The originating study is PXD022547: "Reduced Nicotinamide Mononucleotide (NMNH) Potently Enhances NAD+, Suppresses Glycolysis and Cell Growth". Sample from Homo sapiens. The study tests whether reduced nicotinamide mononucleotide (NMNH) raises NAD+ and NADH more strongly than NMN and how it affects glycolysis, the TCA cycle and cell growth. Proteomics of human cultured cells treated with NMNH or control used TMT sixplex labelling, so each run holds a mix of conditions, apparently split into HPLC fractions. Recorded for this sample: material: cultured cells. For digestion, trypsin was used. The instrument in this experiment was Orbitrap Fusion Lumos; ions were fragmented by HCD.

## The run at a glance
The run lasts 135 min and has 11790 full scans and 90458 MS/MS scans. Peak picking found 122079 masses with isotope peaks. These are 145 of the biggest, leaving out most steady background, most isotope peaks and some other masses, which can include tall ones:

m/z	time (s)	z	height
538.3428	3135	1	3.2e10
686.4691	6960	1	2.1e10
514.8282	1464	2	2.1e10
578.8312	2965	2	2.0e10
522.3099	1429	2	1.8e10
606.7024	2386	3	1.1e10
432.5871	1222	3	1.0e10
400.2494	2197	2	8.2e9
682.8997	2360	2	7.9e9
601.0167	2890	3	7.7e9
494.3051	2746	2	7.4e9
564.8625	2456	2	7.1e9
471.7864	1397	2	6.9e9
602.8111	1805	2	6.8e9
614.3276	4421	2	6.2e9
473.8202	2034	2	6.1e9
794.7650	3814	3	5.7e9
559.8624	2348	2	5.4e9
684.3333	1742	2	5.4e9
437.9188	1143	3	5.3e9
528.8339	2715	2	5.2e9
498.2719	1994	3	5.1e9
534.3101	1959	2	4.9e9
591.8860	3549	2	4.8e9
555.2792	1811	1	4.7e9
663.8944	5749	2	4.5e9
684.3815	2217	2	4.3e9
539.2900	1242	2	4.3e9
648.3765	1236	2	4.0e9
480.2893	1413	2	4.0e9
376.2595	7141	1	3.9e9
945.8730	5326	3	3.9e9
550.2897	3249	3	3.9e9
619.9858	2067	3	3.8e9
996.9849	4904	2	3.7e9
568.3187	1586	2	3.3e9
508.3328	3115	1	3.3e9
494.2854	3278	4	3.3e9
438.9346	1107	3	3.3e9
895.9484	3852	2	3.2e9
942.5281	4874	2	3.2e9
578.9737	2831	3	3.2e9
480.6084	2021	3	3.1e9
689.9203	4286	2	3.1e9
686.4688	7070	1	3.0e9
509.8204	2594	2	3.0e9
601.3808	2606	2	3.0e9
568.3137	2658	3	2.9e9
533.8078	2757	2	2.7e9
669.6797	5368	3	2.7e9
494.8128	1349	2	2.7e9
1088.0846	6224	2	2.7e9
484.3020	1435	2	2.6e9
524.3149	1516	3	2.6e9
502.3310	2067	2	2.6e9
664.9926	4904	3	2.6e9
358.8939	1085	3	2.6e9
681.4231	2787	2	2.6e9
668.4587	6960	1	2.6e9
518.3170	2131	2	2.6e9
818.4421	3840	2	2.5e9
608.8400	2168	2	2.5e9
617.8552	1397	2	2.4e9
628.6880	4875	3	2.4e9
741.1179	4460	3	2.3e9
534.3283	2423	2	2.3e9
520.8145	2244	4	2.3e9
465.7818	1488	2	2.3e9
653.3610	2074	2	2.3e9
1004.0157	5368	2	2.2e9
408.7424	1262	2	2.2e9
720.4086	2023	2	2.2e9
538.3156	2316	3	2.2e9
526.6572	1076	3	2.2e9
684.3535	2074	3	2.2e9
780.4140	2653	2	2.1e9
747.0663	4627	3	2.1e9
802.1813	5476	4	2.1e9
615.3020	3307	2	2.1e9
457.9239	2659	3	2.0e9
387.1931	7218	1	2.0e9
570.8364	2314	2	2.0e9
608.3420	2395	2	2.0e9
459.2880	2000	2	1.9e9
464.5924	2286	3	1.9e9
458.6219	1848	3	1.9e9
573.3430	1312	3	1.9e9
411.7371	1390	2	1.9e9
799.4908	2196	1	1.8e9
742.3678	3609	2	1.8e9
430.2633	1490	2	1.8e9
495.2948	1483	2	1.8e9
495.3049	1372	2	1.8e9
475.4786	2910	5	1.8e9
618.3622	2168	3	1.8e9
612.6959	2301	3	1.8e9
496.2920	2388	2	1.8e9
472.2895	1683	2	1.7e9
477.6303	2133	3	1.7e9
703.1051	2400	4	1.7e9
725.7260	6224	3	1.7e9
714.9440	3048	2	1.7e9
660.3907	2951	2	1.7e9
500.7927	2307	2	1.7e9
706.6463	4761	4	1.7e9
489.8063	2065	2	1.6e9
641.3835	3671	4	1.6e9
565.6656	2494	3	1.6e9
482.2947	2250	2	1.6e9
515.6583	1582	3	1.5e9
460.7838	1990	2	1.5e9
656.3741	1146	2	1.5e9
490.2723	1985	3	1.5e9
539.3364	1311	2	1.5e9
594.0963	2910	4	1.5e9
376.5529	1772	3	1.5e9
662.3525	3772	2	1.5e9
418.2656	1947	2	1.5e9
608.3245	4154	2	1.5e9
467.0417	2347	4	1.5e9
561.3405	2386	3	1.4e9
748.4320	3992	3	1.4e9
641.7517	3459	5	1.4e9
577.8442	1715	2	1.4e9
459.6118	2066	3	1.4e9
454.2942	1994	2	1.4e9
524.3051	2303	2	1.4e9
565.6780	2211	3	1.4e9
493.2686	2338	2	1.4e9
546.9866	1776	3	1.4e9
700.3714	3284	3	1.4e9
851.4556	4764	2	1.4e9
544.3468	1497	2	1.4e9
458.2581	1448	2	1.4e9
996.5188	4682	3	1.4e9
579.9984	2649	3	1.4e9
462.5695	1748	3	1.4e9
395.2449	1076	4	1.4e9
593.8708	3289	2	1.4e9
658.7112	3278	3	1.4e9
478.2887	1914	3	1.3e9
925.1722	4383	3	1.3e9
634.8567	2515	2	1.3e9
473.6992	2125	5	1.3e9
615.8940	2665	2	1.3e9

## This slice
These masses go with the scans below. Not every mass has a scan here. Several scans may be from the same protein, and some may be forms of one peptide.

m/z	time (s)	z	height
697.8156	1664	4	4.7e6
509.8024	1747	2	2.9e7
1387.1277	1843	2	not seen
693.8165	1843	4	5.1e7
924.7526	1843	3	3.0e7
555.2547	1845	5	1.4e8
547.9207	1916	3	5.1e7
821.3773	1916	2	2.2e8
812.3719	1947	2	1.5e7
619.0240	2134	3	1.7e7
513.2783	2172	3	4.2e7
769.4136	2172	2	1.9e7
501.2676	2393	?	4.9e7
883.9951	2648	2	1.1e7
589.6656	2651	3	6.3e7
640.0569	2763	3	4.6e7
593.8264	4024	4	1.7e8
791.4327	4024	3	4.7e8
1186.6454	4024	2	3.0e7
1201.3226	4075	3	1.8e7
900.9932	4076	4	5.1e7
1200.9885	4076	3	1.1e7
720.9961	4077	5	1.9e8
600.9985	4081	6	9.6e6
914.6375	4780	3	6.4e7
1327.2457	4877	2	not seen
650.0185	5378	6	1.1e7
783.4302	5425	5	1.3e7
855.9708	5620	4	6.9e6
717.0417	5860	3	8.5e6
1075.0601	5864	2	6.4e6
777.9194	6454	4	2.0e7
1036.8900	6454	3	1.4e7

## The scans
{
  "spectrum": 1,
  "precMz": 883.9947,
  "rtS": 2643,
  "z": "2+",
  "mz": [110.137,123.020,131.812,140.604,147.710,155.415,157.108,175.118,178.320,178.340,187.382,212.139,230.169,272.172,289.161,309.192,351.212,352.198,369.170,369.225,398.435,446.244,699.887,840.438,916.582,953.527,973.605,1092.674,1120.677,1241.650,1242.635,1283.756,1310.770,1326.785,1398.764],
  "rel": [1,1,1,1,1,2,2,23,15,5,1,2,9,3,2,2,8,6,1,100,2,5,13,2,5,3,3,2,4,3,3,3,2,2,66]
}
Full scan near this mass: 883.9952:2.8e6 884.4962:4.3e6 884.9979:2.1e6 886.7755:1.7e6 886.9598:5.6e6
Assignment: (tmt)-SEIK(tmt)GFYDPPR
Match probability: 99%
Matched peaks: 157.108 (y1-H2O), 175.118 (y1), 230.169 (whole tag), 272.172 (y2), 351.212 (y3-H2O), 352.198 (y3-NH3), 369.225 (y3), 446.244 (b2), 699.887 (b8^2), 916.582 (b4), 973.605 (b5), 1092.674 (a6), 1120.677 (b6), 1398.764 (b8)

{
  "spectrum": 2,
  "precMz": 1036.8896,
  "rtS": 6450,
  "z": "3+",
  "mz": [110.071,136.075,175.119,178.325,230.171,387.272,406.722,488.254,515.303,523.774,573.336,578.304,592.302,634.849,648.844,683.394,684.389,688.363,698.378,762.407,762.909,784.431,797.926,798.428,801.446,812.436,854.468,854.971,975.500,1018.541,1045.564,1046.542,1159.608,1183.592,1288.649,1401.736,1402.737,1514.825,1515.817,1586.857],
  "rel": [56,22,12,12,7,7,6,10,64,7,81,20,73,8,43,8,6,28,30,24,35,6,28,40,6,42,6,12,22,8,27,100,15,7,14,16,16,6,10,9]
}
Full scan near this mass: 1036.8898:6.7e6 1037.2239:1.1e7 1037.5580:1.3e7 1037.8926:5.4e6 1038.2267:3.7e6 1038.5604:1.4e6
Assignment: (tmt)-LGDPAEYAHLVQAIIENPFLN(deam)GEVIR
Match probability: 99%
Matched peaks: 110.071 (immonium H), 136.075 (immonium Y), 175.119 (y1), 230.171 (whole tag), 387.272 (y3), 515.303 (b3), 573.336 (y5), 592.302 (b9^2), 648.844 (b10^2), 683.394 (b5), 688.363 (y6), 698.378 (b11^2), 762.407 (b12^2), 762.909 (b12^2 M+1), 797.926 (b13^2), 798.428 (b13^2 M+1), 801.446 (y7), 812.436 (b6), 854.468 (b14^2), 854.971 (b14^2 M+1), 975.500 (b7), 1018.541 (a8), 1045.564 (y9), 1046.542 (b8), 1159.608 (y10), 1183.592 (b9), 1288.649 (y11), 1401.736 (y12), 1402.737 (y12 M+1), 1514.825 (y13), 1515.817 (y13 M+1)

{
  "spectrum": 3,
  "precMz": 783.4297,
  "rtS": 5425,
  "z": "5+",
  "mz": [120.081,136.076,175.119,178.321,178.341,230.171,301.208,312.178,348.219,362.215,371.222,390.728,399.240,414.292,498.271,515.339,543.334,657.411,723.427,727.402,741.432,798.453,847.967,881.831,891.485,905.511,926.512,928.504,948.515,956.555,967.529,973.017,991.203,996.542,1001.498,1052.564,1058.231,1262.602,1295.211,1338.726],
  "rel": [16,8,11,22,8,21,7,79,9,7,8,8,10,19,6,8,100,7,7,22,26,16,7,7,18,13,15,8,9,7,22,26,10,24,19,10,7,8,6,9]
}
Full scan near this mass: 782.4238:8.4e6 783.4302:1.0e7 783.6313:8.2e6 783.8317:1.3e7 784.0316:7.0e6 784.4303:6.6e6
Assignment: (tmt)-ALEPTGQSGEAVK(tmt)ELYSQLGEK(tmt)LEQLDHR
Match probability: 99%
Matched peaks: 136.076 (immonium Y), 175.119 (y1), 230.171 (whole tag), 301.208 (b1), 312.178 (y2), 414.292 (b2), 515.339 (a3), 543.334 (b3), 657.411 (int EAVK(tmt)), 723.427 (b5-H2O), 727.402 (y10^2), 741.432 (b5), 798.453 (b6), 847.967 (y12^2), 881.831 (y18^3), 891.485 (y13^2), 905.511 (y19^3), 926.512 (b7), 928.504 (b14^2), 948.515 (y20^3), 967.529 (y21^3), 973.017 (y14^2), 996.542 (y22^3), 1052.564 (b9-H2O), 1058.231 (y24^3)

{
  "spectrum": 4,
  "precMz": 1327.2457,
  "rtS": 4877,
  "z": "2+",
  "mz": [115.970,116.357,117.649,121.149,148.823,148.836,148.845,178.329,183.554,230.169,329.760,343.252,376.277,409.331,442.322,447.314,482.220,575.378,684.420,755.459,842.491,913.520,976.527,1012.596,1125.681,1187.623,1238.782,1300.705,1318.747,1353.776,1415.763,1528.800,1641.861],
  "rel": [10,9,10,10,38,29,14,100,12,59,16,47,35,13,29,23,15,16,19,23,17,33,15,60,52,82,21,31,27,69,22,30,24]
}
Assignment: (tmt)-LVGQGASAVLLDLPNSGGEAQAK(tmt)
Match probability: 99%
Matched peaks: 230.169 (whole tag), 343.252 (b1), 376.277 (y1), 442.322 (b2), 447.314 (y2), 575.378 (y3), 684.420 (b5), 755.459 (b6), 842.491 (b7), 913.520 (b8), 976.527 (y8), 1012.596 (b9), 1125.681 (b10), 1187.623 (y10), 1238.782 (b11), 1300.705 (y11), 1318.747 (prec-NH3^2), 1353.776 (b12), 1528.800 (y13)

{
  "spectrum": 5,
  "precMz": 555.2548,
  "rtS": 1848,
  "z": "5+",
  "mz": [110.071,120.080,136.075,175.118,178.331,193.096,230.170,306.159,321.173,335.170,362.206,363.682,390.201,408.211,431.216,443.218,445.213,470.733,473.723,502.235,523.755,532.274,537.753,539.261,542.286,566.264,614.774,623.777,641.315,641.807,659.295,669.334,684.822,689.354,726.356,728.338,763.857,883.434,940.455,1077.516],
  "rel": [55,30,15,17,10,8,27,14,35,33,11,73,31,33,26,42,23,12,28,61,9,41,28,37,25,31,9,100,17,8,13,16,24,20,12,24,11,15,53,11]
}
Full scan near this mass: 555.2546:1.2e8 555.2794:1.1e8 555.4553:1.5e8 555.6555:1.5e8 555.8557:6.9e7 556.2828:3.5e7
Assignment: (tmt)-GMGGHGYGGAGDASSGFHGGHFVHMR
Match probability: 99%
Matched peaks: 110.071 (immonium H), 120.080 (immonium F), 136.075 (immonium Y), 175.118 (y1), 230.170 (whole tag), 306.159 (y2), 335.170 (b5^2), 363.682 (b6^2), 443.218 (y3), 445.213 (b7^2), 470.733 (y8^2), 473.723 (b8^2), 502.235 (b9^2), 532.274 (b4), 537.753 (b10^2), 539.261 (y9^2), 542.286 (y4), 566.264 (b11^2), 614.774 (b12-H2O^2), 623.777 (b12^2), 659.295 (b13^2), 669.334 (b5), 684.822 (y12^2), 689.354 (y5), 726.356 (b6), 728.338 (y13^2), 763.857 (y14^2), 883.434 (y7), 940.455 (y8), 1077.516 (y9)

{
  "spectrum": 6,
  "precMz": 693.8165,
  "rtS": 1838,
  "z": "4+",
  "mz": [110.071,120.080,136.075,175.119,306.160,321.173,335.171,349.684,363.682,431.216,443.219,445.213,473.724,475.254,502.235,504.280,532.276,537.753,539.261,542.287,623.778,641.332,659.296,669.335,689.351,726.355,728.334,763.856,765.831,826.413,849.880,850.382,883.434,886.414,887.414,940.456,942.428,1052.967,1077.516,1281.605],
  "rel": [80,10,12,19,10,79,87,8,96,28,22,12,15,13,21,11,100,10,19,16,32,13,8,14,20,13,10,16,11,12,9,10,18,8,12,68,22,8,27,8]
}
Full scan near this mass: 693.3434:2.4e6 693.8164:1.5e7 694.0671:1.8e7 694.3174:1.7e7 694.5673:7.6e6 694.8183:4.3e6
Same neutral mass as scan 5, in a different charge state and at about the same time. Shared peaks include that scan's y4, y5, y7, y8, y9, y9^2, y13^2 and y14^2.
Assignment: (tmt)-GMGGHGYGGAGDASSGFHGGHFVHMR
Match probability: 99%
Matched peaks: 110.071 (immonium H), 120.080 (immonium F), 136.075 (immonium Y), 175.119 (y1), 306.160 (y2), 335.171 (b5^2), 363.682 (b6^2), 443.219 (y3), 445.213 (b7^2), 473.724 (b8^2), 475.254 (b3), 502.235 (b9^2), 504.280 (a4), 532.276 (b4), 537.753 (b10^2), 539.261 (y9^2), 542.287 (y4), 623.778 (b12^2), 659.296 (b13^2), 669.335 (b5), 689.351 (y5), 726.355 (b6), 728.334 (y13^2), 763.856 (y14^2), 765.831 (b16-H2O^2), 826.413 (y6), 849.880 (y16^2), 850.382 (y16^2 M+1), 883.434 (y7), 940.456 (y8), 942.428 (y19^2), 1077.516 (y9), 1281.605 (y11)

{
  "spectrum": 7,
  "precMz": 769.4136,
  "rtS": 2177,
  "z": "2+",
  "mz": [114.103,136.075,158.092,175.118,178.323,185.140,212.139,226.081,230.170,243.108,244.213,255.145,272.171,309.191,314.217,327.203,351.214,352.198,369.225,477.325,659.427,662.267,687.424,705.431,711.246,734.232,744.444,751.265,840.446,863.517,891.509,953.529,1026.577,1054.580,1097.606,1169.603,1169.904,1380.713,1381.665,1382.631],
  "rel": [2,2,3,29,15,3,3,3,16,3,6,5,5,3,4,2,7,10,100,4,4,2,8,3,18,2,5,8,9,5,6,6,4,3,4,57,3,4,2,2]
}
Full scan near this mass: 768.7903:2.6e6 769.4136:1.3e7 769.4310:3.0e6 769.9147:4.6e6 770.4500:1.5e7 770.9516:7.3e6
Relative to scan 1, the neutral mass is about 229.16 Da lighter. The peaks in common include that scan's y1, y2 and y3. Moved by the same mass: that scan's b4 to 687.424, b5 to 744.444, b6 to 891.509, b8 to 1169.603.
Assignment: SEIK(tmt)GFYDPPR
Match probability: 99%
Matched peaks: 136.075 (immonium Y), 158.092 (y1-NH3), 175.118 (y1), 230.170 (whole tag), 255.145 (y2-NH3), 272.171 (y2), 351.214 (y3-H2O), 352.198 (y3-NH3), 369.225 (y3), 659.427 (a4), 687.424 (b4), 744.444 (b5), 863.517 (a6), 891.509 (b6), 1026.577 (a7), 1054.580 (b7), 1169.603 (b8)

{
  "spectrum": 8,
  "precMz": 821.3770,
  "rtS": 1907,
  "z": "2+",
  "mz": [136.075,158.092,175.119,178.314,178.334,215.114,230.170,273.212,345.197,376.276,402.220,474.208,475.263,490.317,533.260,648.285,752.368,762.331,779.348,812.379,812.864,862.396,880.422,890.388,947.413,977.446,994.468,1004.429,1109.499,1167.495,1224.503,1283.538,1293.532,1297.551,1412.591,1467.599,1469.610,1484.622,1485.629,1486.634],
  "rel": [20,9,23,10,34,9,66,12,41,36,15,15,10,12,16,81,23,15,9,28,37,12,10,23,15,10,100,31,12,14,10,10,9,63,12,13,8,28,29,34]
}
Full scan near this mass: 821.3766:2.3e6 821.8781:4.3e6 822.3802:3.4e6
Assignment: (tmt)-DGMDNQGGYGSVGR
Match probability: 99%
Matched peaks: 136.075 (immonium Y), 158.092 (y1-NH3), 175.119 (y1), 215.114 (y2-NH3), 230.170 (whole tag), 345.197 (b1), 402.220 (b2), 475.263 (y5), 533.260 (b3), 648.285 (b4), 752.368 (y8), 762.331 (b5), 812.379 (prec-H2O^2), 812.864 (prec-NH3^2), 862.396 (a6), 880.422 (y9), 890.388 (b6), 947.413 (b7), 977.446 (y10-NH3), 994.468 (y10), 1004.429 (b8), 1109.499 (y11), 1167.495 (b9), 1224.503 (b10), 1293.532 (b11-H2O), 1297.551 (y13)

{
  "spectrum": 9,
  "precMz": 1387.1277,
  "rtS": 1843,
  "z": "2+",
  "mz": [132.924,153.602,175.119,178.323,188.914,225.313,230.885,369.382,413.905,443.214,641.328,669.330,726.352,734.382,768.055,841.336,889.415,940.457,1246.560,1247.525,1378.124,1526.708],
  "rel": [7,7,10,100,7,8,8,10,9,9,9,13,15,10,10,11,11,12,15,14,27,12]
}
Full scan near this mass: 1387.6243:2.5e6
Assignment: (tmt)-GMGGHGYGGAGDASSGFHGGHFVHMR isolated at M+1
Match probability: 90%
Matched peaks: 175.119 (y1), 443.214 (y3), 669.330 (b5), 726.352 (b6), 889.415 (b7), 940.457 (y8), 1246.560 (b12), 1378.124 (prec-NH3^2), 1526.708 (y14)

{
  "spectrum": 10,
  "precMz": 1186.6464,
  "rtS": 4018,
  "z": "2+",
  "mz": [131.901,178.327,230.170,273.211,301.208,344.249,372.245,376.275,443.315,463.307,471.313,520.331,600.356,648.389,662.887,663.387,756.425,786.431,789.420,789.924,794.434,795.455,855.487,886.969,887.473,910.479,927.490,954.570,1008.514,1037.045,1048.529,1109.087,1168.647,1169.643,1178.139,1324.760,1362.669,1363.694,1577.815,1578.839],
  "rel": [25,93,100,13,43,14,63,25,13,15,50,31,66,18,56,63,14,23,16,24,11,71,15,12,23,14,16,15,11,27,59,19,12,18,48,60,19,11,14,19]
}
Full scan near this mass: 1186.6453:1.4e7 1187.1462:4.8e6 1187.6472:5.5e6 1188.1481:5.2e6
Assignment: (tmt)-AAVEWFDGK(tmt)DFQGSK(tmt)
Match probability: 99%
Matched peaks: 230.170 (whole tag), 273.211 (a1), 301.208 (b1), 344.249 (a2), 372.245 (b2), 376.275 (y1), 443.315 (a3), 463.307 (y2), 471.313 (b3), 520.331 (y3), 600.356 (b4), 648.389 (y4), 662.887 (y8^2), 663.387 (y8^2 M+1), 786.431 (b5), 789.420 (b10^2), 789.924 (b10^2 M+1), 795.455 (y5), 886.969 (y11^2), 887.473 (y11^2 M+1), 910.479 (y6), 1048.529 (b7), 1178.139 (prec-NH3^2), 1324.760 (y8)

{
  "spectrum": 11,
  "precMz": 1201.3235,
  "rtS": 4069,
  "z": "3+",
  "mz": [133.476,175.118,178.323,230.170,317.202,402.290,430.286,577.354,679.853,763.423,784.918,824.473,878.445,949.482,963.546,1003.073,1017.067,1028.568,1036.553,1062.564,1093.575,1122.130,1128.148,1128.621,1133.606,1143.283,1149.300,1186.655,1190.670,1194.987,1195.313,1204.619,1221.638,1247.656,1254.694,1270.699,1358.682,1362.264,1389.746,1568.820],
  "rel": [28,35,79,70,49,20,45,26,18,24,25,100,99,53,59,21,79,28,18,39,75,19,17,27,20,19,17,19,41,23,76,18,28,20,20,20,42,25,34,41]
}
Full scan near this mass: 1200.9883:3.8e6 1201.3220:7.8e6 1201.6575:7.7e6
Assignment: (tmt)-SIFGEDALANVSIEK(tmt)PIHQGPDAAVTGHIR isolated at M+1
Match probability: 99%
Matched peaks: 175.118 (y1), 230.170 (whole tag), 317.202 (b1), 402.290 (a2), 430.286 (b2), 577.354 (b3), 679.853 (y13^2), 763.423 (b5), 784.918 (y15^2), 824.473 (y8), 878.445 (b6), 949.482 (b7), 963.546 (y16^2), 1017.067 (b15^2), 1036.553 (y10), 1062.564 (b8), 1093.575 (y11), 1122.130 (b17^2), 1133.606 (b9), 1190.670 (b18^2), 1194.987 (prec-H2O^3), 1195.313 (prec-NH3^3), 1204.619 (y12-NH3), 1221.638 (y12), 1247.656 (b10), 1254.694 (b19^2), 1358.682 (y13), 1362.264 (y24^2), 1568.820 (y15)

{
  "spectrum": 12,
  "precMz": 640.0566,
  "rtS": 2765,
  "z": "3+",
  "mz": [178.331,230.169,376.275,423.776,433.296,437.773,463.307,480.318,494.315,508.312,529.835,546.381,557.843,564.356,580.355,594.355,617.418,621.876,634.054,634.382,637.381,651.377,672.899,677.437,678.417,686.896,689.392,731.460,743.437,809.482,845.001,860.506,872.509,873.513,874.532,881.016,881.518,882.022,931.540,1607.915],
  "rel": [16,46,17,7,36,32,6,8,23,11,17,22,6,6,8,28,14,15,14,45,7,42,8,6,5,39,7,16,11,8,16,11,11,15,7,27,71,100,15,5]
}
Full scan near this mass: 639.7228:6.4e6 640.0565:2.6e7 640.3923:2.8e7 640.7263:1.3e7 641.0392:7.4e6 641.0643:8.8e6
Assignment: (tmt)-ASK(tmt)EIAENALGK(tmt)
Match probability: 99%
Matched peaks: 230.169 (whole tag), 376.275 (y1), 433.296 (y2), 437.773 (b4^2), 494.315 (b5^2), 529.835 (b6^2), 546.381 (y3), 594.355 (b7^2), 617.418 (y4), 634.054 (prec-H2O^3), 634.382 (prec-NH3^3), 651.377 (b8^2), 686.896 (b9^2), 731.460 (y5), 743.437 (b10^2), 809.482 (y11^2), 860.506 (y6), 874.532 (b4), 931.540 (y7)

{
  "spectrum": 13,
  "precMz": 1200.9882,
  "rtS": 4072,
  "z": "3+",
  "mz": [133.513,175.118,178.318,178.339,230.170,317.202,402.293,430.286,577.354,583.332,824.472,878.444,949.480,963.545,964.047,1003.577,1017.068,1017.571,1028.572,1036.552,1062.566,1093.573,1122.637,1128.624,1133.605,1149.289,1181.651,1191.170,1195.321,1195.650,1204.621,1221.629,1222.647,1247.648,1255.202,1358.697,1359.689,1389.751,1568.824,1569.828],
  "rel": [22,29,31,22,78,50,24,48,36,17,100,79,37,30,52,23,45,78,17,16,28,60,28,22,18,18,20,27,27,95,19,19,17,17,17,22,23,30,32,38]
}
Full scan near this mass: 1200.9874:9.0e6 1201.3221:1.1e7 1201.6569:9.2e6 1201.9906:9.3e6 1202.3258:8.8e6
Assignment: (tmt)-SIFGEDALANVSIEK(tmt)PIHQGPDAAVTGHIR
Match probability: 99%
Matched peaks: 175.118 (y1), 230.170 (whole tag), 317.202 (b1), 402.293 (a2), 430.286 (b2), 577.354 (b3), 583.332 (y5), 824.472 (y8), 878.444 (b6), 949.480 (b7), 963.545 (y16^2), 964.047 (y16^2 M+1), 1017.068 (b15^2), 1017.571 (b15^2 M+1), 1036.552 (y10), 1062.566 (b8), 1093.573 (y11), 1133.605 (b9), 1181.651 (b18-H2O^2), 1195.321 (prec-NH3^3), 1195.650 (prec-NH3^3 M+1), 1221.629 (y12), 1247.648 (b10), 1358.697 (y13), 1359.689 (y13 M+1), 1568.824 (y15), 1569.828 (y15 M+1)

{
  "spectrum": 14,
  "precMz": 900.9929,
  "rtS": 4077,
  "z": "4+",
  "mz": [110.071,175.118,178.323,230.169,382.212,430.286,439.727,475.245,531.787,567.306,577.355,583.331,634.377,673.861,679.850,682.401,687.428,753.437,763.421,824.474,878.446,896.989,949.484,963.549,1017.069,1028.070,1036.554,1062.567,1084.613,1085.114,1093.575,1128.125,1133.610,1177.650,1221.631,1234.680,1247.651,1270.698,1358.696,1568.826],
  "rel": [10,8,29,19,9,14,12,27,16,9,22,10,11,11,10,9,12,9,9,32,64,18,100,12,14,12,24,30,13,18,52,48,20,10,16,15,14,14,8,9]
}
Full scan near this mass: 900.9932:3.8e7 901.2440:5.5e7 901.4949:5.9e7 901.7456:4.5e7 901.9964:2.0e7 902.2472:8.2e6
The same neutral mass as scan 13, at another charge and at about the same time. The peaks in common include that scan's y5, y8, y10, y11, y12, y13, y15 and y16^2.
Assignment: (tmt)-SIFGEDALANVSIEK(tmt)PIHQGPDAAVTGHIR
Match probability: 99%
Matched peaks: 110.071 (immonium H), 175.118 (y1), 230.169 (whole tag), 430.286 (b2), 577.355 (b3), 583.331 (y5), 634.377 (b4), 679.850 (y13^2), 682.401 (y6), 687.428 (int SIEK(tmt)), 753.437 (y7), 763.421 (b5), 824.474 (y8), 878.446 (b6), 949.484 (b7), 963.549 (y16^2), 1017.069 (b15^2), 1028.070 (y17^2), 1036.554 (y10), 1062.567 (b8), 1084.613 (y18^2), 1085.114 (y18^2 M+1), 1093.575 (y11), 1128.125 (y19^2), 1133.610 (b9), 1221.631 (y12), 1234.680 (y21^2), 1247.651 (b10), 1358.696 (y13), 1568.826 (y15)

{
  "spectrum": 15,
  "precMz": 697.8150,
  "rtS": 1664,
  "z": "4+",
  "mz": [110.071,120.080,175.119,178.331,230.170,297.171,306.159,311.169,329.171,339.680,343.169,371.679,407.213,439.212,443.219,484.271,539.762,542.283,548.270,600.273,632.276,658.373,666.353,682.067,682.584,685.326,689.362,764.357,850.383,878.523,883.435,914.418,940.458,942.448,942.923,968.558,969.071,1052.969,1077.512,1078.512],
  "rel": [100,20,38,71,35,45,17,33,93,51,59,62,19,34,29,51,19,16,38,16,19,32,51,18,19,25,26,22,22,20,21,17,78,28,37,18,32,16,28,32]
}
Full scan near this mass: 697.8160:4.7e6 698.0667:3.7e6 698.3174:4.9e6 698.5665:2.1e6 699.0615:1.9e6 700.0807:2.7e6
Against scan 5, this peptide measures about 15.99 Da heavier. Recurring here: that scan's y1, y2, y3, y4, y5, y7, y8 and y9. Shifted by that mass, divided by the ion's charge: that scan's b4 to 548.270, b5 to 685.326, b5^2 to 343.169, b6^2 to 371.679.
Assignment: (tmt)-GM(ox)GGHGYGGAGDASSGFHGGHFVHMR
Match probability: 90%
Matched peaks: 110.071 (immonium H), 120.080 (immonium F), 175.119 (y1), 230.170 (whole tag), 306.159 (y2), 343.169 (b5^2), 371.679 (b6^2), 443.219 (y3), 484.271 (b4-CH4SO), 542.283 (y4), 548.270 (b4), 685.326 (b5), 689.362 (y5), 883.435 (y7), 940.458 (y8), 1077.512 (y9), 1078.512 (y9 M+1)

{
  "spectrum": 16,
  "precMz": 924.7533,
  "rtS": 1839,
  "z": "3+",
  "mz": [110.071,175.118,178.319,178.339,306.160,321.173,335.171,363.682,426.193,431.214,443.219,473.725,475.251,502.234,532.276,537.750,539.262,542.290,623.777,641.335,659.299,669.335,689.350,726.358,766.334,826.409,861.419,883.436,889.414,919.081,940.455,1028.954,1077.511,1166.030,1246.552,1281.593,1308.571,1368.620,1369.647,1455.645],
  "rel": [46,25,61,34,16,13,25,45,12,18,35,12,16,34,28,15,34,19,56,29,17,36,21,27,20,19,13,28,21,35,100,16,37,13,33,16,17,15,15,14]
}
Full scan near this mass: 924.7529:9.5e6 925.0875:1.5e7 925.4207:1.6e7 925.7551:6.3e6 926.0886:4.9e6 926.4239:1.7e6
Same neutral mass as scan 5, in a different charge state and at about the same time. Shared peaks include scan 5's y2, y3, y4, y5, y7, y8, y9 and y9^2.
Assignment: (tmt)-GMGGHGYGGAGDASSGFHGGHFVHMR
Match probability: 99%
Matched peaks: 110.071 (immonium H), 175.118 (y1), 306.160 (y2), 335.171 (b5^2), 363.682 (b6^2), 426.193 (y3-NH3), 443.219 (y3), 473.725 (b8^2), 475.251 (b3), 502.234 (b9^2), 532.276 (b4), 537.750 (b10^2), 539.262 (y9^2), 542.290 (y4), 623.777 (b12^2), 641.335 (a5), 659.299 (b13^2), 669.335 (b5), 689.350 (y5), 726.358 (b6), 826.409 (y6), 861.419 (a7), 883.436 (y7), 889.414 (b7), 919.081 (prec-NH3^3), 940.455 (y8), 1077.511 (y9), 1246.552 (b12), 1281.593 (y11), 1368.620 (y12), 1455.645 (y13)

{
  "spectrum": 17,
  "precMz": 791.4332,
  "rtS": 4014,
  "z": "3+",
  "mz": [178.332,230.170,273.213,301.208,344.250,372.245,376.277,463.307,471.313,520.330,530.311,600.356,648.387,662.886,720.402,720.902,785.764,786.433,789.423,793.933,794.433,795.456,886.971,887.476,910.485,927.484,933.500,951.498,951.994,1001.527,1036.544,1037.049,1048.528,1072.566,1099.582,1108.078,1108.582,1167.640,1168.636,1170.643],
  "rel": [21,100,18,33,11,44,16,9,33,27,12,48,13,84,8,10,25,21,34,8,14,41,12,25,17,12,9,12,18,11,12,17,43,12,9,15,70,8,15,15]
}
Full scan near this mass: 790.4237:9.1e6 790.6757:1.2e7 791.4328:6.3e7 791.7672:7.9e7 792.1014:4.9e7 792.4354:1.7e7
Same neutral mass as scan 10, in a different charge state and at about the same time. Shared peaks include that scan's y1, y2, y3, y4, y5, y6, y8^2 and y11^2.
Assignment: (tmt)-AAVEWFDGK(tmt)DFQGSK(tmt)
Match probability: 99%
Matched peaks: 230.170 (whole tag), 273.213 (a1), 301.208 (b1), 344.250 (a2), 372.245 (b2), 376.277 (y1), 463.307 (y2), 471.313 (b3), 520.330 (y3), 530.311 (int DGK(tmt)), 600.356 (b4), 648.387 (y4), 662.886 (y8^2), 720.402 (y9^2), 720.902 (y9^2 M+1), 785.764 (prec-NH3^3), 786.433 (b5), 789.423 (b10^2), 793.933 (y10^2), 794.433 (y10^2 M+1), 795.456 (y5), 886.971 (y11^2), 910.485 (y6), 933.500 (b6), 951.498 (y12^2), 951.994 (y12^2 M+1), 1036.544 (y14^2), 1037.049 (y14^2 M+1), 1048.528 (b7)

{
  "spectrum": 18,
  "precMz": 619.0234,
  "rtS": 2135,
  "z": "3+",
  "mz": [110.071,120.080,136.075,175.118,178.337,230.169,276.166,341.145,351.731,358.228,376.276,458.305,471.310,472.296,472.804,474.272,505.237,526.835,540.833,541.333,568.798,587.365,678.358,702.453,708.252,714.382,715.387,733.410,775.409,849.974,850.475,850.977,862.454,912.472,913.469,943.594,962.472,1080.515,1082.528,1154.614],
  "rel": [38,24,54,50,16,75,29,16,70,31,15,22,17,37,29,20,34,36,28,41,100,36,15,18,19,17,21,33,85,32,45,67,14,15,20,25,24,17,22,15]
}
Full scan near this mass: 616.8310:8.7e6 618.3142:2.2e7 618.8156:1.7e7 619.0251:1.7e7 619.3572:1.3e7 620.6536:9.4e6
Assignment: (tmt)-K(tmt)DLQHPNEFIR
Match probability: 99%
Matched peaks: 110.071 (immonium H), 120.080 (immonium F), 175.118 (y1), 230.169 (whole tag), 341.145 (int PNE), 351.731 (b2^2), 472.296 (b4^2), 540.833 (b5^2), 568.798 (y9-NH3^2), 678.358 (y5), 702.453 (b2), 775.409 (y6), 912.472 (y7), 943.594 (b4)

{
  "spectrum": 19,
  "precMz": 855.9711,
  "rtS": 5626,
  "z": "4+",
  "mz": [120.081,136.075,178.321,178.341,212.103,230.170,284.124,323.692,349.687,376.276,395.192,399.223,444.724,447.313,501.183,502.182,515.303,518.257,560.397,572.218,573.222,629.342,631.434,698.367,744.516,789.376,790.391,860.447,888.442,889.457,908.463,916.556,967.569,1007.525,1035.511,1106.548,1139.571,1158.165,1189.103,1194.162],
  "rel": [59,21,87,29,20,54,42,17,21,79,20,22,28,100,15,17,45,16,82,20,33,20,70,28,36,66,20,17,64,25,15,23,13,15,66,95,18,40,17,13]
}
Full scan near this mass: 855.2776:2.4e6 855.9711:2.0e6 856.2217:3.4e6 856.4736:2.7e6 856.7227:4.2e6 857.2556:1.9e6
Assignment: (tmt)-LGN(deam)NC(cam)VFAPADVTSEK(tmt)DVQTALALAK(tmt)
Match probability: 95%
Matched peaks: 120.081 (immonium F), 230.170 (whole tag), 284.124 (int PAD), 376.276 (y1), 447.313 (y2), 515.303 (b3), 560.397 (y3), 629.342 (b4), 631.434 (y4), 744.516 (y5), 789.376 (b5), 860.447 (a6), 888.442 (b6), 916.556 (y13^2), 1035.511 (b7), 1106.548 (b8), 1139.571 (b17^2), 1158.165 (y18^2), 1189.103 (b18^2)

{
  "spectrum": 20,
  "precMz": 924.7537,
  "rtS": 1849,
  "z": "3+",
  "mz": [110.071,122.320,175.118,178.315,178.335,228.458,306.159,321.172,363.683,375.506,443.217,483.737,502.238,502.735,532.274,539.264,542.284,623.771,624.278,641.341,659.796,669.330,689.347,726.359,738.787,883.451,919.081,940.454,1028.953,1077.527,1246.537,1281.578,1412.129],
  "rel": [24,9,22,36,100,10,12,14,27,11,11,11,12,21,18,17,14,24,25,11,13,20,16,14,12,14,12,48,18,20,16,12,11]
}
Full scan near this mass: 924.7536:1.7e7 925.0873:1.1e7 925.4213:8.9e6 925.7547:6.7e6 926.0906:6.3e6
Same precursor as scan 16 and at about the same time. The peaks in common include scan 16's y2, y3, y4, y5, y7, y8, y9 and y9^2.
Assignment: (tmt)-GMGGHGYGGAGDASSGFHGGHFVHMR
Match probability: 99%
Matched peaks: 110.071 (immonium H), 175.118 (y1), 306.159 (y2), 363.683 (b6^2), 443.217 (y3), 502.238 (b9^2), 532.274 (b4), 539.264 (y9^2), 542.284 (y4), 623.771 (b12^2), 624.278 (b12^2 M+1), 641.341 (a5), 669.330 (b5), 689.347 (y5), 726.359 (b6), 883.451 (y7), 919.081 (prec-NH3^3), 940.454 (y8), 1077.527 (y9), 1246.537 (b12)

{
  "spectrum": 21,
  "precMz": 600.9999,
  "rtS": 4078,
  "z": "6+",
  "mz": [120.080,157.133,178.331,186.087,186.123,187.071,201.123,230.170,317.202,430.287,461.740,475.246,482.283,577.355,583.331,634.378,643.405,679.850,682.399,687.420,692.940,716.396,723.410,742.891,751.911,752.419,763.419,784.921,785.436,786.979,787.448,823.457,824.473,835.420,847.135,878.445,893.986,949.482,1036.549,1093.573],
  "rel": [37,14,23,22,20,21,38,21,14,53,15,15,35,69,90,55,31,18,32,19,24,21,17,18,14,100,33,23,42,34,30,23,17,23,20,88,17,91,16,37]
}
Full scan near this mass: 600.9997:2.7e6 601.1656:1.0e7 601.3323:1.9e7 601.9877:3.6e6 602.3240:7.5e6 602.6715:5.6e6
Same neutral mass as scan 13, at another charge and at about the same time. Recurring here: scan 13's b2, b3, b6, b7, y5, y8, y10 and y11.
Assignment: (tmt)-SIFGEDALANVSIEK(tmt)PIHQGPDAAVTGHIR
Match probability: 99%
Matched peaks: 120.080 (immonium F), 186.087 (int AN), 187.071 (int GE), 201.123 (int SI), 230.170 (whole tag), 317.202 (b1), 430.287 (b2), 461.740 (y9-NH3^2), 482.283 (y4), 577.355 (b3), 583.331 (y5), 634.378 (b4), 679.850 (y13^2), 682.399 (y6), 687.420 (int SIEK(tmt)), 723.410 (y18^3), 752.419 (y19^3), 763.419 (b5), 784.921 (y15^2), 785.436 (y20^3), 823.457 (y21^3), 824.473 (y8), 847.135 (y22^3), 878.445 (b6), 949.482 (b7), 1036.549 (y10), 1093.573 (y11)

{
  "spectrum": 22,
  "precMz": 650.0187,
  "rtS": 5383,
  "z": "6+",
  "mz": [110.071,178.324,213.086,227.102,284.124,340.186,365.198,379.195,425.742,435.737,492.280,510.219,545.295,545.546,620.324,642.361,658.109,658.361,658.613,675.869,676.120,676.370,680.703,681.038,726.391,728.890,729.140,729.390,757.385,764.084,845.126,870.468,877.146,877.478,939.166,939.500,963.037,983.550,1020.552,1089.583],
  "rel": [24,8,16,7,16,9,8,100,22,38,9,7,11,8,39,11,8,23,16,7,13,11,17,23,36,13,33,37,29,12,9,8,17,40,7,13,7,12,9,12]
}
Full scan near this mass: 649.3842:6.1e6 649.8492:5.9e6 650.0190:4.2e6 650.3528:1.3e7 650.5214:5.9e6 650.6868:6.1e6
Assignment: (tmt)-NFEHLIPDAPELIHDFLVNEK(tmt)DASC(cam)K(tmt)R
Match probability: 90%
Matched peaks: 110.071 (immonium H), 213.086 (int PD), 227.102 (int PE), 284.124 (int PDA), 340.186 (int PEL), 379.195 (b4^2), 425.742 (y5^2), 435.737 (b5^2), 492.280 (b6^2), 510.219 (int PDAPE), 620.324 (b3), 642.361 (y12^3), 676.370 (int ASC(cam)K(tmt)), 680.703 (y13^3), 681.038 (y13^3 M+1), 726.391 (y14^3), 729.390 (a4), 757.385 (b4), 764.084 (y15^3), 870.468 (b5), 877.146 (y18^3), 877.478 (y18^3 M+1), 939.166 (y20^3), 939.500 (y20^3 M+1), 963.037 (y12^2), 983.550 (b6), 1020.552 (y13^2)

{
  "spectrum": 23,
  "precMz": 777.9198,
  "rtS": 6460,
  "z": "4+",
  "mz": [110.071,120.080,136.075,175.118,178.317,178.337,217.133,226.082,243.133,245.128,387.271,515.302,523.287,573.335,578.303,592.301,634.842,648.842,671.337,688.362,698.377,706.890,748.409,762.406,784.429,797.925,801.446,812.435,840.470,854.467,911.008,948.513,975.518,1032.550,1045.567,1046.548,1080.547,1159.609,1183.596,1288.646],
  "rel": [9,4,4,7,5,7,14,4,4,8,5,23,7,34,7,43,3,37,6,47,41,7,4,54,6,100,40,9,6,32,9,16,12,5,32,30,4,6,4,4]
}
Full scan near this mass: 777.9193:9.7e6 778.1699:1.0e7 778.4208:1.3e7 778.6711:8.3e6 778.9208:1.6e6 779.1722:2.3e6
The same neutral mass as scan 2, at another charge and at about the same time. Recurring here: that scan's y1, y3, y5, y6, y7, y9, y10 and y11.
Assignment: (tmt)-LGDPAEYAHLVQAIIENPFLN(deam)GEVIR
Match probability: 98%
Matched peaks: 110.071 (immonium H), 120.080 (immonium F), 136.075 (immonium Y), 175.118 (y1), 217.133 (int PF-CO), 243.133 (int IE), 245.128 (int PF), 387.271 (y3), 515.302 (b3), 523.287 (y9^2), 573.335 (y5), 592.301 (b9^2), 648.842 (b10^2), 671.337 (y6-NH3), 688.362 (y6), 698.377 (b11^2), 762.406 (b12^2), 797.925 (b13^2), 801.446 (y7), 812.435 (b6), 854.467 (b14^2), 911.008 (b15^2), 948.513 (y8), 1032.550 (b17^2), 1045.567 (y9), 1159.609 (y10), 1183.596 (b9), 1288.646 (y11)

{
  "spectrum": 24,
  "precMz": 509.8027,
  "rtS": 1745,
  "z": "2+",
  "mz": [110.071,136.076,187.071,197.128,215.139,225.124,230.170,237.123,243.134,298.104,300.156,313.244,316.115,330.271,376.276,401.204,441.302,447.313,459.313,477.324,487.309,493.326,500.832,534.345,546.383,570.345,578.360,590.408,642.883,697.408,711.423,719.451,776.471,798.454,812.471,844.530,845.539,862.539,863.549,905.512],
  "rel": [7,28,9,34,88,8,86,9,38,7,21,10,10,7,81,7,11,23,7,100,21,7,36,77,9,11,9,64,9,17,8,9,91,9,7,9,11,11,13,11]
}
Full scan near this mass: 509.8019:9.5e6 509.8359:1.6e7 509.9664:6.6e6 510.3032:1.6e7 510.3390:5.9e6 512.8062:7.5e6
Assignment: (ac)-SLADLTK(tmt)
Match probability: 65%
Competing matches: other, probability 35%
Matched peaks: 187.071 (int AD), 215.139 (a2), 225.124 (b2-H2O), 230.170 (whole tag), 243.134 (b2), 300.156 (int LAD), 376.276 (y1), 401.204 (int ADLT), 459.313 (y2-H2O), 477.324 (y2), 590.408 (y3), 776.471 (y5)

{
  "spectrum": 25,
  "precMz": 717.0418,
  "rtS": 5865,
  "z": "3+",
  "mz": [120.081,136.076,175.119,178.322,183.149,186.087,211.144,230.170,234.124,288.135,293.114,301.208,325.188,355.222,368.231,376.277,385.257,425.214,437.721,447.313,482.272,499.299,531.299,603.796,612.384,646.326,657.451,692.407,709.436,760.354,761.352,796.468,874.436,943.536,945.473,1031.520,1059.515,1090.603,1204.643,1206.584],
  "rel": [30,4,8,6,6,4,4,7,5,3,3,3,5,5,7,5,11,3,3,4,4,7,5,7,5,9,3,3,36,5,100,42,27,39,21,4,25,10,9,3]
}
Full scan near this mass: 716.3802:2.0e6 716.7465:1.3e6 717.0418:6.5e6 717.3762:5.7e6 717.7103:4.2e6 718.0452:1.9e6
Assignment: (tmt)-ATEN(deam)DIANFFSPLNPIR
Match probability: 99%
Matched peaks: 120.081 (immonium F), 175.119 (y1), 183.149 (int PL-CO), 186.087 (int AN), 211.144 (int PL), 230.170 (whole tag), 301.208 (b1), 325.188 (int PLN), 355.222 (y6^2), 368.231 (y3-NH3), 385.257 (y3), 482.272 (y4-NH3), 499.299 (y4), 531.299 (b3), 612.384 (y5), 646.326 (b4), 692.407 (y6-NH3), 709.436 (y6), 761.352 (b5), 796.468 (y7), 874.436 (b6), 943.536 (y8), 945.473 (b7), 1031.520 (a8), 1059.515 (b8), 1090.603 (y9), 1204.643 (y10), 1206.584 (b9)

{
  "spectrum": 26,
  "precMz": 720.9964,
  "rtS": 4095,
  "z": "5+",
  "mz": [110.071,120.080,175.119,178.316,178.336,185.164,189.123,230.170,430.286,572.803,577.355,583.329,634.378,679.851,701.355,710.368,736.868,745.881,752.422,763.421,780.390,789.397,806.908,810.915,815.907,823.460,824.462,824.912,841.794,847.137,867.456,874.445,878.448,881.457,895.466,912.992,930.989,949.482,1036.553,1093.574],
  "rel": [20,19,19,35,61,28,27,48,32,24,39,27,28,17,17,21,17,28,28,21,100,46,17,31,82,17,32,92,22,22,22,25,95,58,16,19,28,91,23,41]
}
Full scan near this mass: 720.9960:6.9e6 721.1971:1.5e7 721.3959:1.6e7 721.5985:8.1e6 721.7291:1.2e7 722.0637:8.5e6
Same neutral mass as scan 13, at another charge and at about the same time. Recurring here: that scan's b2, b3, b6, b7, y1, y5, y10 and y11.
Assignment: (tmt)-SIFGEDALANVSIEK(tmt)PIHQGPDAAVTGHIR
Match probability: 99%
Matched peaks: 110.071 (immonium H), 120.080 (immonium F), 175.119 (y1), 230.170 (whole tag), 430.286 (b2), 577.355 (b3), 583.329 (y5), 634.378 (b4), 679.851 (y13^2), 752.422 (y19^3), 763.421 (b5), 823.460 (y21^3), 847.137 (y22^3), 878.448 (b6), 949.482 (b7), 1036.553 (y10), 1093.574 (y11)

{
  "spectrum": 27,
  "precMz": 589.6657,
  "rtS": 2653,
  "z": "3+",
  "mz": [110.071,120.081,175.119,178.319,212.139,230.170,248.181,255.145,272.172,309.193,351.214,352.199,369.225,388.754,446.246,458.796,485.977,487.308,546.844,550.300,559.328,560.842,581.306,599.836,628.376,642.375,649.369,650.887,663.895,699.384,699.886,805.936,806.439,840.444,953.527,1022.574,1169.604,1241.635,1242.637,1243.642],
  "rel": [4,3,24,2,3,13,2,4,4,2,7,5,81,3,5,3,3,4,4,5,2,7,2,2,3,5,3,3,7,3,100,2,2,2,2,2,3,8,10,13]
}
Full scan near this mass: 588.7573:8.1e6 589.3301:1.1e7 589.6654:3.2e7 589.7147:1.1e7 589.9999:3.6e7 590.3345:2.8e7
The same neutral mass as scan 1, in a different charge state and at about the same time. Recurring here: that scan's b2, b8^2, y1, y2 and y3.
Assignment: (tmt)-SEIK(tmt)GFYDPPR
Match probability: 99%
Matched peaks: 120.081 (immonium F), 175.119 (y1), 230.170 (whole tag), 255.145 (y2-NH3), 272.172 (y2), 351.214 (y3-H2O), 352.199 (y3-NH3), 369.225 (y3), 446.246 (b2), 458.796 (b4^2), 487.308 (b5^2), 559.328 (b3), 560.842 (b6^2), 642.375 (b7^2), 699.886 (b8^2)

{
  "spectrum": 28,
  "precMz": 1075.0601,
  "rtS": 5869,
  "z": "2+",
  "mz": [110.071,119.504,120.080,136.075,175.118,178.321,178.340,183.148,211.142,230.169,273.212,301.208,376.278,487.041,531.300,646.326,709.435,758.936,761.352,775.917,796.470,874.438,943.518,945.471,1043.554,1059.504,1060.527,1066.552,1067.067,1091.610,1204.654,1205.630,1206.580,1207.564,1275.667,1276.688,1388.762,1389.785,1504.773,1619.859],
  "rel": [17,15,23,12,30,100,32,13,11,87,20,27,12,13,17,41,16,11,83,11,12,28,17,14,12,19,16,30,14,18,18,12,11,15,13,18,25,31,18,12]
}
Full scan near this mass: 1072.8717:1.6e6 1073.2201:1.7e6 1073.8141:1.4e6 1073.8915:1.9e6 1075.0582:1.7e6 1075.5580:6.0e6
The same neutral mass as scan 25, in a different charge state and at about the same time. The peaks in common include scan 25's b7, b8, b9, y1, y6, y7, y8 and y10.
Assignment: (tmt)-ATEN(deam)DIANFFSPLNPIR
Match probability: 99%
Matched peaks: 120.080 (immonium F), 175.118 (y1), 183.148 (int PL-CO), 211.142 (int PL), 230.169 (whole tag), 273.212 (a1), 301.208 (b1), 531.300 (b3), 646.326 (b4), 709.435 (y6), 761.352 (b5), 796.470 (y7), 874.438 (b6), 943.518 (y8), 945.471 (b7), 1059.504 (b8), 1066.552 (prec-NH3^2), 1204.654 (y10), 1206.580 (b9), 1275.667 (y11), 1388.762 (y12)

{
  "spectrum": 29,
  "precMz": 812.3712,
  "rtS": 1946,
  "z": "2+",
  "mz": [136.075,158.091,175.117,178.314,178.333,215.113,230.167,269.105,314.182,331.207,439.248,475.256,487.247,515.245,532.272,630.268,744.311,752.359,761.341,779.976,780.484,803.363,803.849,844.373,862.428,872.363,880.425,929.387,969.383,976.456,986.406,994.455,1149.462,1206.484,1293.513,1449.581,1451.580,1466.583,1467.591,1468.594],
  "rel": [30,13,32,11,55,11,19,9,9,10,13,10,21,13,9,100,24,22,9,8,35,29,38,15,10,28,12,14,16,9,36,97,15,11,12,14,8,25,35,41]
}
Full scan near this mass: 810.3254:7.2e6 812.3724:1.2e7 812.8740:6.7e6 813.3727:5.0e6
Compared with scan 8, the neutral mass is about 18.01 Da lighter. The peaks in common include scan 8's y1, y5, y8, y9 and y10. Shifted by that mass: that scan's b3 to 515.245, b4 to 630.268, b5 to 744.311, b6 to 872.363, b7 to 929.387.
Assignment: (tmt)-D(-h2o)GMDNQGGYGSVGR
Match probability: 80%
Competing matches: other, probability 20%
Matched peaks: 136.075 (immonium Y), 158.091 (y1-NH3), 175.117 (y1), 215.113 (y2-NH3), 230.167 (whole tag), 314.182 (y3-NH3), 331.207 (y3), 475.256 (y5), 487.247 (a3), 515.245 (b3), 630.268 (b4), 744.311 (b5), 752.359 (y8), 803.363 (prec-H2O^2), 803.849 (prec-NH3^2), 844.373 (a6), 872.363 (b6), 880.425 (y9), 929.387 (b7), 969.383 (b8-NH3), 976.456 (y10-H2O), 986.406 (b8), 994.455 (y10), 1149.462 (b9), 1206.484 (b10), 1293.513 (b11), 1449.581 (b13)

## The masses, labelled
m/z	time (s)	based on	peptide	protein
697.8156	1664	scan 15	(tmt)-GM(ox)GGHGYGGAGDASSGFHGGHFVHMR	HNRNPH3
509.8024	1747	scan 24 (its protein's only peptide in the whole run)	(ac)-SLADLTK(tmt) (uncertain)	LCA5L, if the peptide is right (rests on one peptide)
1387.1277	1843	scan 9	(tmt)-GMGGHGYGGAGDASSGFHGGHFVHMR isolated at M+1	HNRNPH3
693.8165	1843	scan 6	(tmt)-GMGGHGYGGAGDASSGFHGGHFVHMR	HNRNPH3
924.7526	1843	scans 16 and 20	(tmt)-GMGGHGYGGAGDASSGFHGGHFVHMR	HNRNPH3
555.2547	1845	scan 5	(tmt)-GMGGHGYGGAGDASSGFHGGHFVHMR	HNRNPH3
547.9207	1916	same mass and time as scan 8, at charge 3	(tmt)-DGMDNQGGYGSVGR	HNRNPH3
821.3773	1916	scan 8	(tmt)-DGMDNQGGYGSVGR	HNRNPH3
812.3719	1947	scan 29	(tmt)-D(-h2o)GMDNQGGYGSVGR (uncertain)	HNRNPH3, if the peptide is right
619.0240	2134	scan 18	(tmt)-K(tmt)DLQHPNEFIR	COPB1
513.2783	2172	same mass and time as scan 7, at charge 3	SEIK(tmt)GFYDPPR	HNRNPH3
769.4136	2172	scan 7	SEIK(tmt)GFYDPPR	HNRNPH3
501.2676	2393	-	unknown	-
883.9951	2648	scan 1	(tmt)-SEIK(tmt)GFYDPPR	HNRNPH3
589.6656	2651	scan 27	(tmt)-SEIK(tmt)GFYDPPR	HNRNPH3
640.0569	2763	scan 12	(tmt)-ASK(tmt)EIAENALGK(tmt)	HNRNPH3
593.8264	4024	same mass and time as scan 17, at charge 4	(tmt)-AAVEWFDGK(tmt)DFQGSK(tmt)	EWSR1
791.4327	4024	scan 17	(tmt)-AAVEWFDGK(tmt)DFQGSK(tmt)	EWSR1
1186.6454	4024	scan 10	(tmt)-AAVEWFDGK(tmt)DFQGSK(tmt)	EWSR1
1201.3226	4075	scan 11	(tmt)-SIFGEDALANVSIEK(tmt)PIHQGPDAAVTGHIR isolated at M+1	COPB1
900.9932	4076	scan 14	(tmt)-SIFGEDALANVSIEK(tmt)PIHQGPDAAVTGHIR	COPB1
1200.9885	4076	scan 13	(tmt)-SIFGEDALANVSIEK(tmt)PIHQGPDAAVTGHIR	COPB1
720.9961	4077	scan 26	(tmt)-SIFGEDALANVSIEK(tmt)PIHQGPDAAVTGHIR	COPB1
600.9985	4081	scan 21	(tmt)-SIFGEDALANVSIEK(tmt)PIHQGPDAAVTGHIR	COPB1
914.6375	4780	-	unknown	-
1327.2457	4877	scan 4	(tmt)-LVGQGASAVLLDLPNSGGEAQAK(tmt)	HSD17B10
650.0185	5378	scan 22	(tmt)-NFEHLIPDAPELIHDFLVNEK(tmt)DASC(cam)K(tmt)R	COPB1
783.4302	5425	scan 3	(tmt)-ALEPTGQSGEAVK(tmt)ELYSQLGEK(tmt)LEQLDHR	NELFB
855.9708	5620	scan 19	(tmt)-LGN(deam)NC(cam)VFAPADVTSEK(tmt)DVQTALALAK(tmt)	HSD17B10
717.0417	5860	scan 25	(tmt)-ATEN(deam)DIANFFSPLNPIR	HNRNPH3
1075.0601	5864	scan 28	(tmt)-ATEN(deam)DIANFFSPLNPIR	HNRNPH3
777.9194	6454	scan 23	(tmt)-LGDPAEYAHLVQAIIENPFLN(deam)GEVIR	HSD17B10
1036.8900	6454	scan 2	(tmt)-LGDPAEYAHLVQAIIENPFLN(deam)GEVIR	HSD17B10

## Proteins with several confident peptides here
- Scans 1, 5, 6, 7, 8, 9, 12, 15, 16, 20, 25, 27 and 28: 5 peptides of Heterogeneous nuclear ribonucleoprotein H3 (HNRNPH3, P31942). These scans cover residues 65-76, 94-104, 175-200, 206-222 and 288-301 of its 346 residues. Scan 29 may belong here too.
- Scans 2, 4, 19 and 23: 3 peptides of 3-hydroxyacyl-CoA dehydrogenase type-2 (HSD17B10, Q99714). These scans cover residues 30-52, 54-79 and 227-252 of its 261 residues.
- Scans 11, 13, 14, 18, 21, 22 and 26: 3 peptides of Coatomer subunit beta (COPB1, P53618). These scans cover residues 107-117, 165-191 and 899-928 of its 953 residues.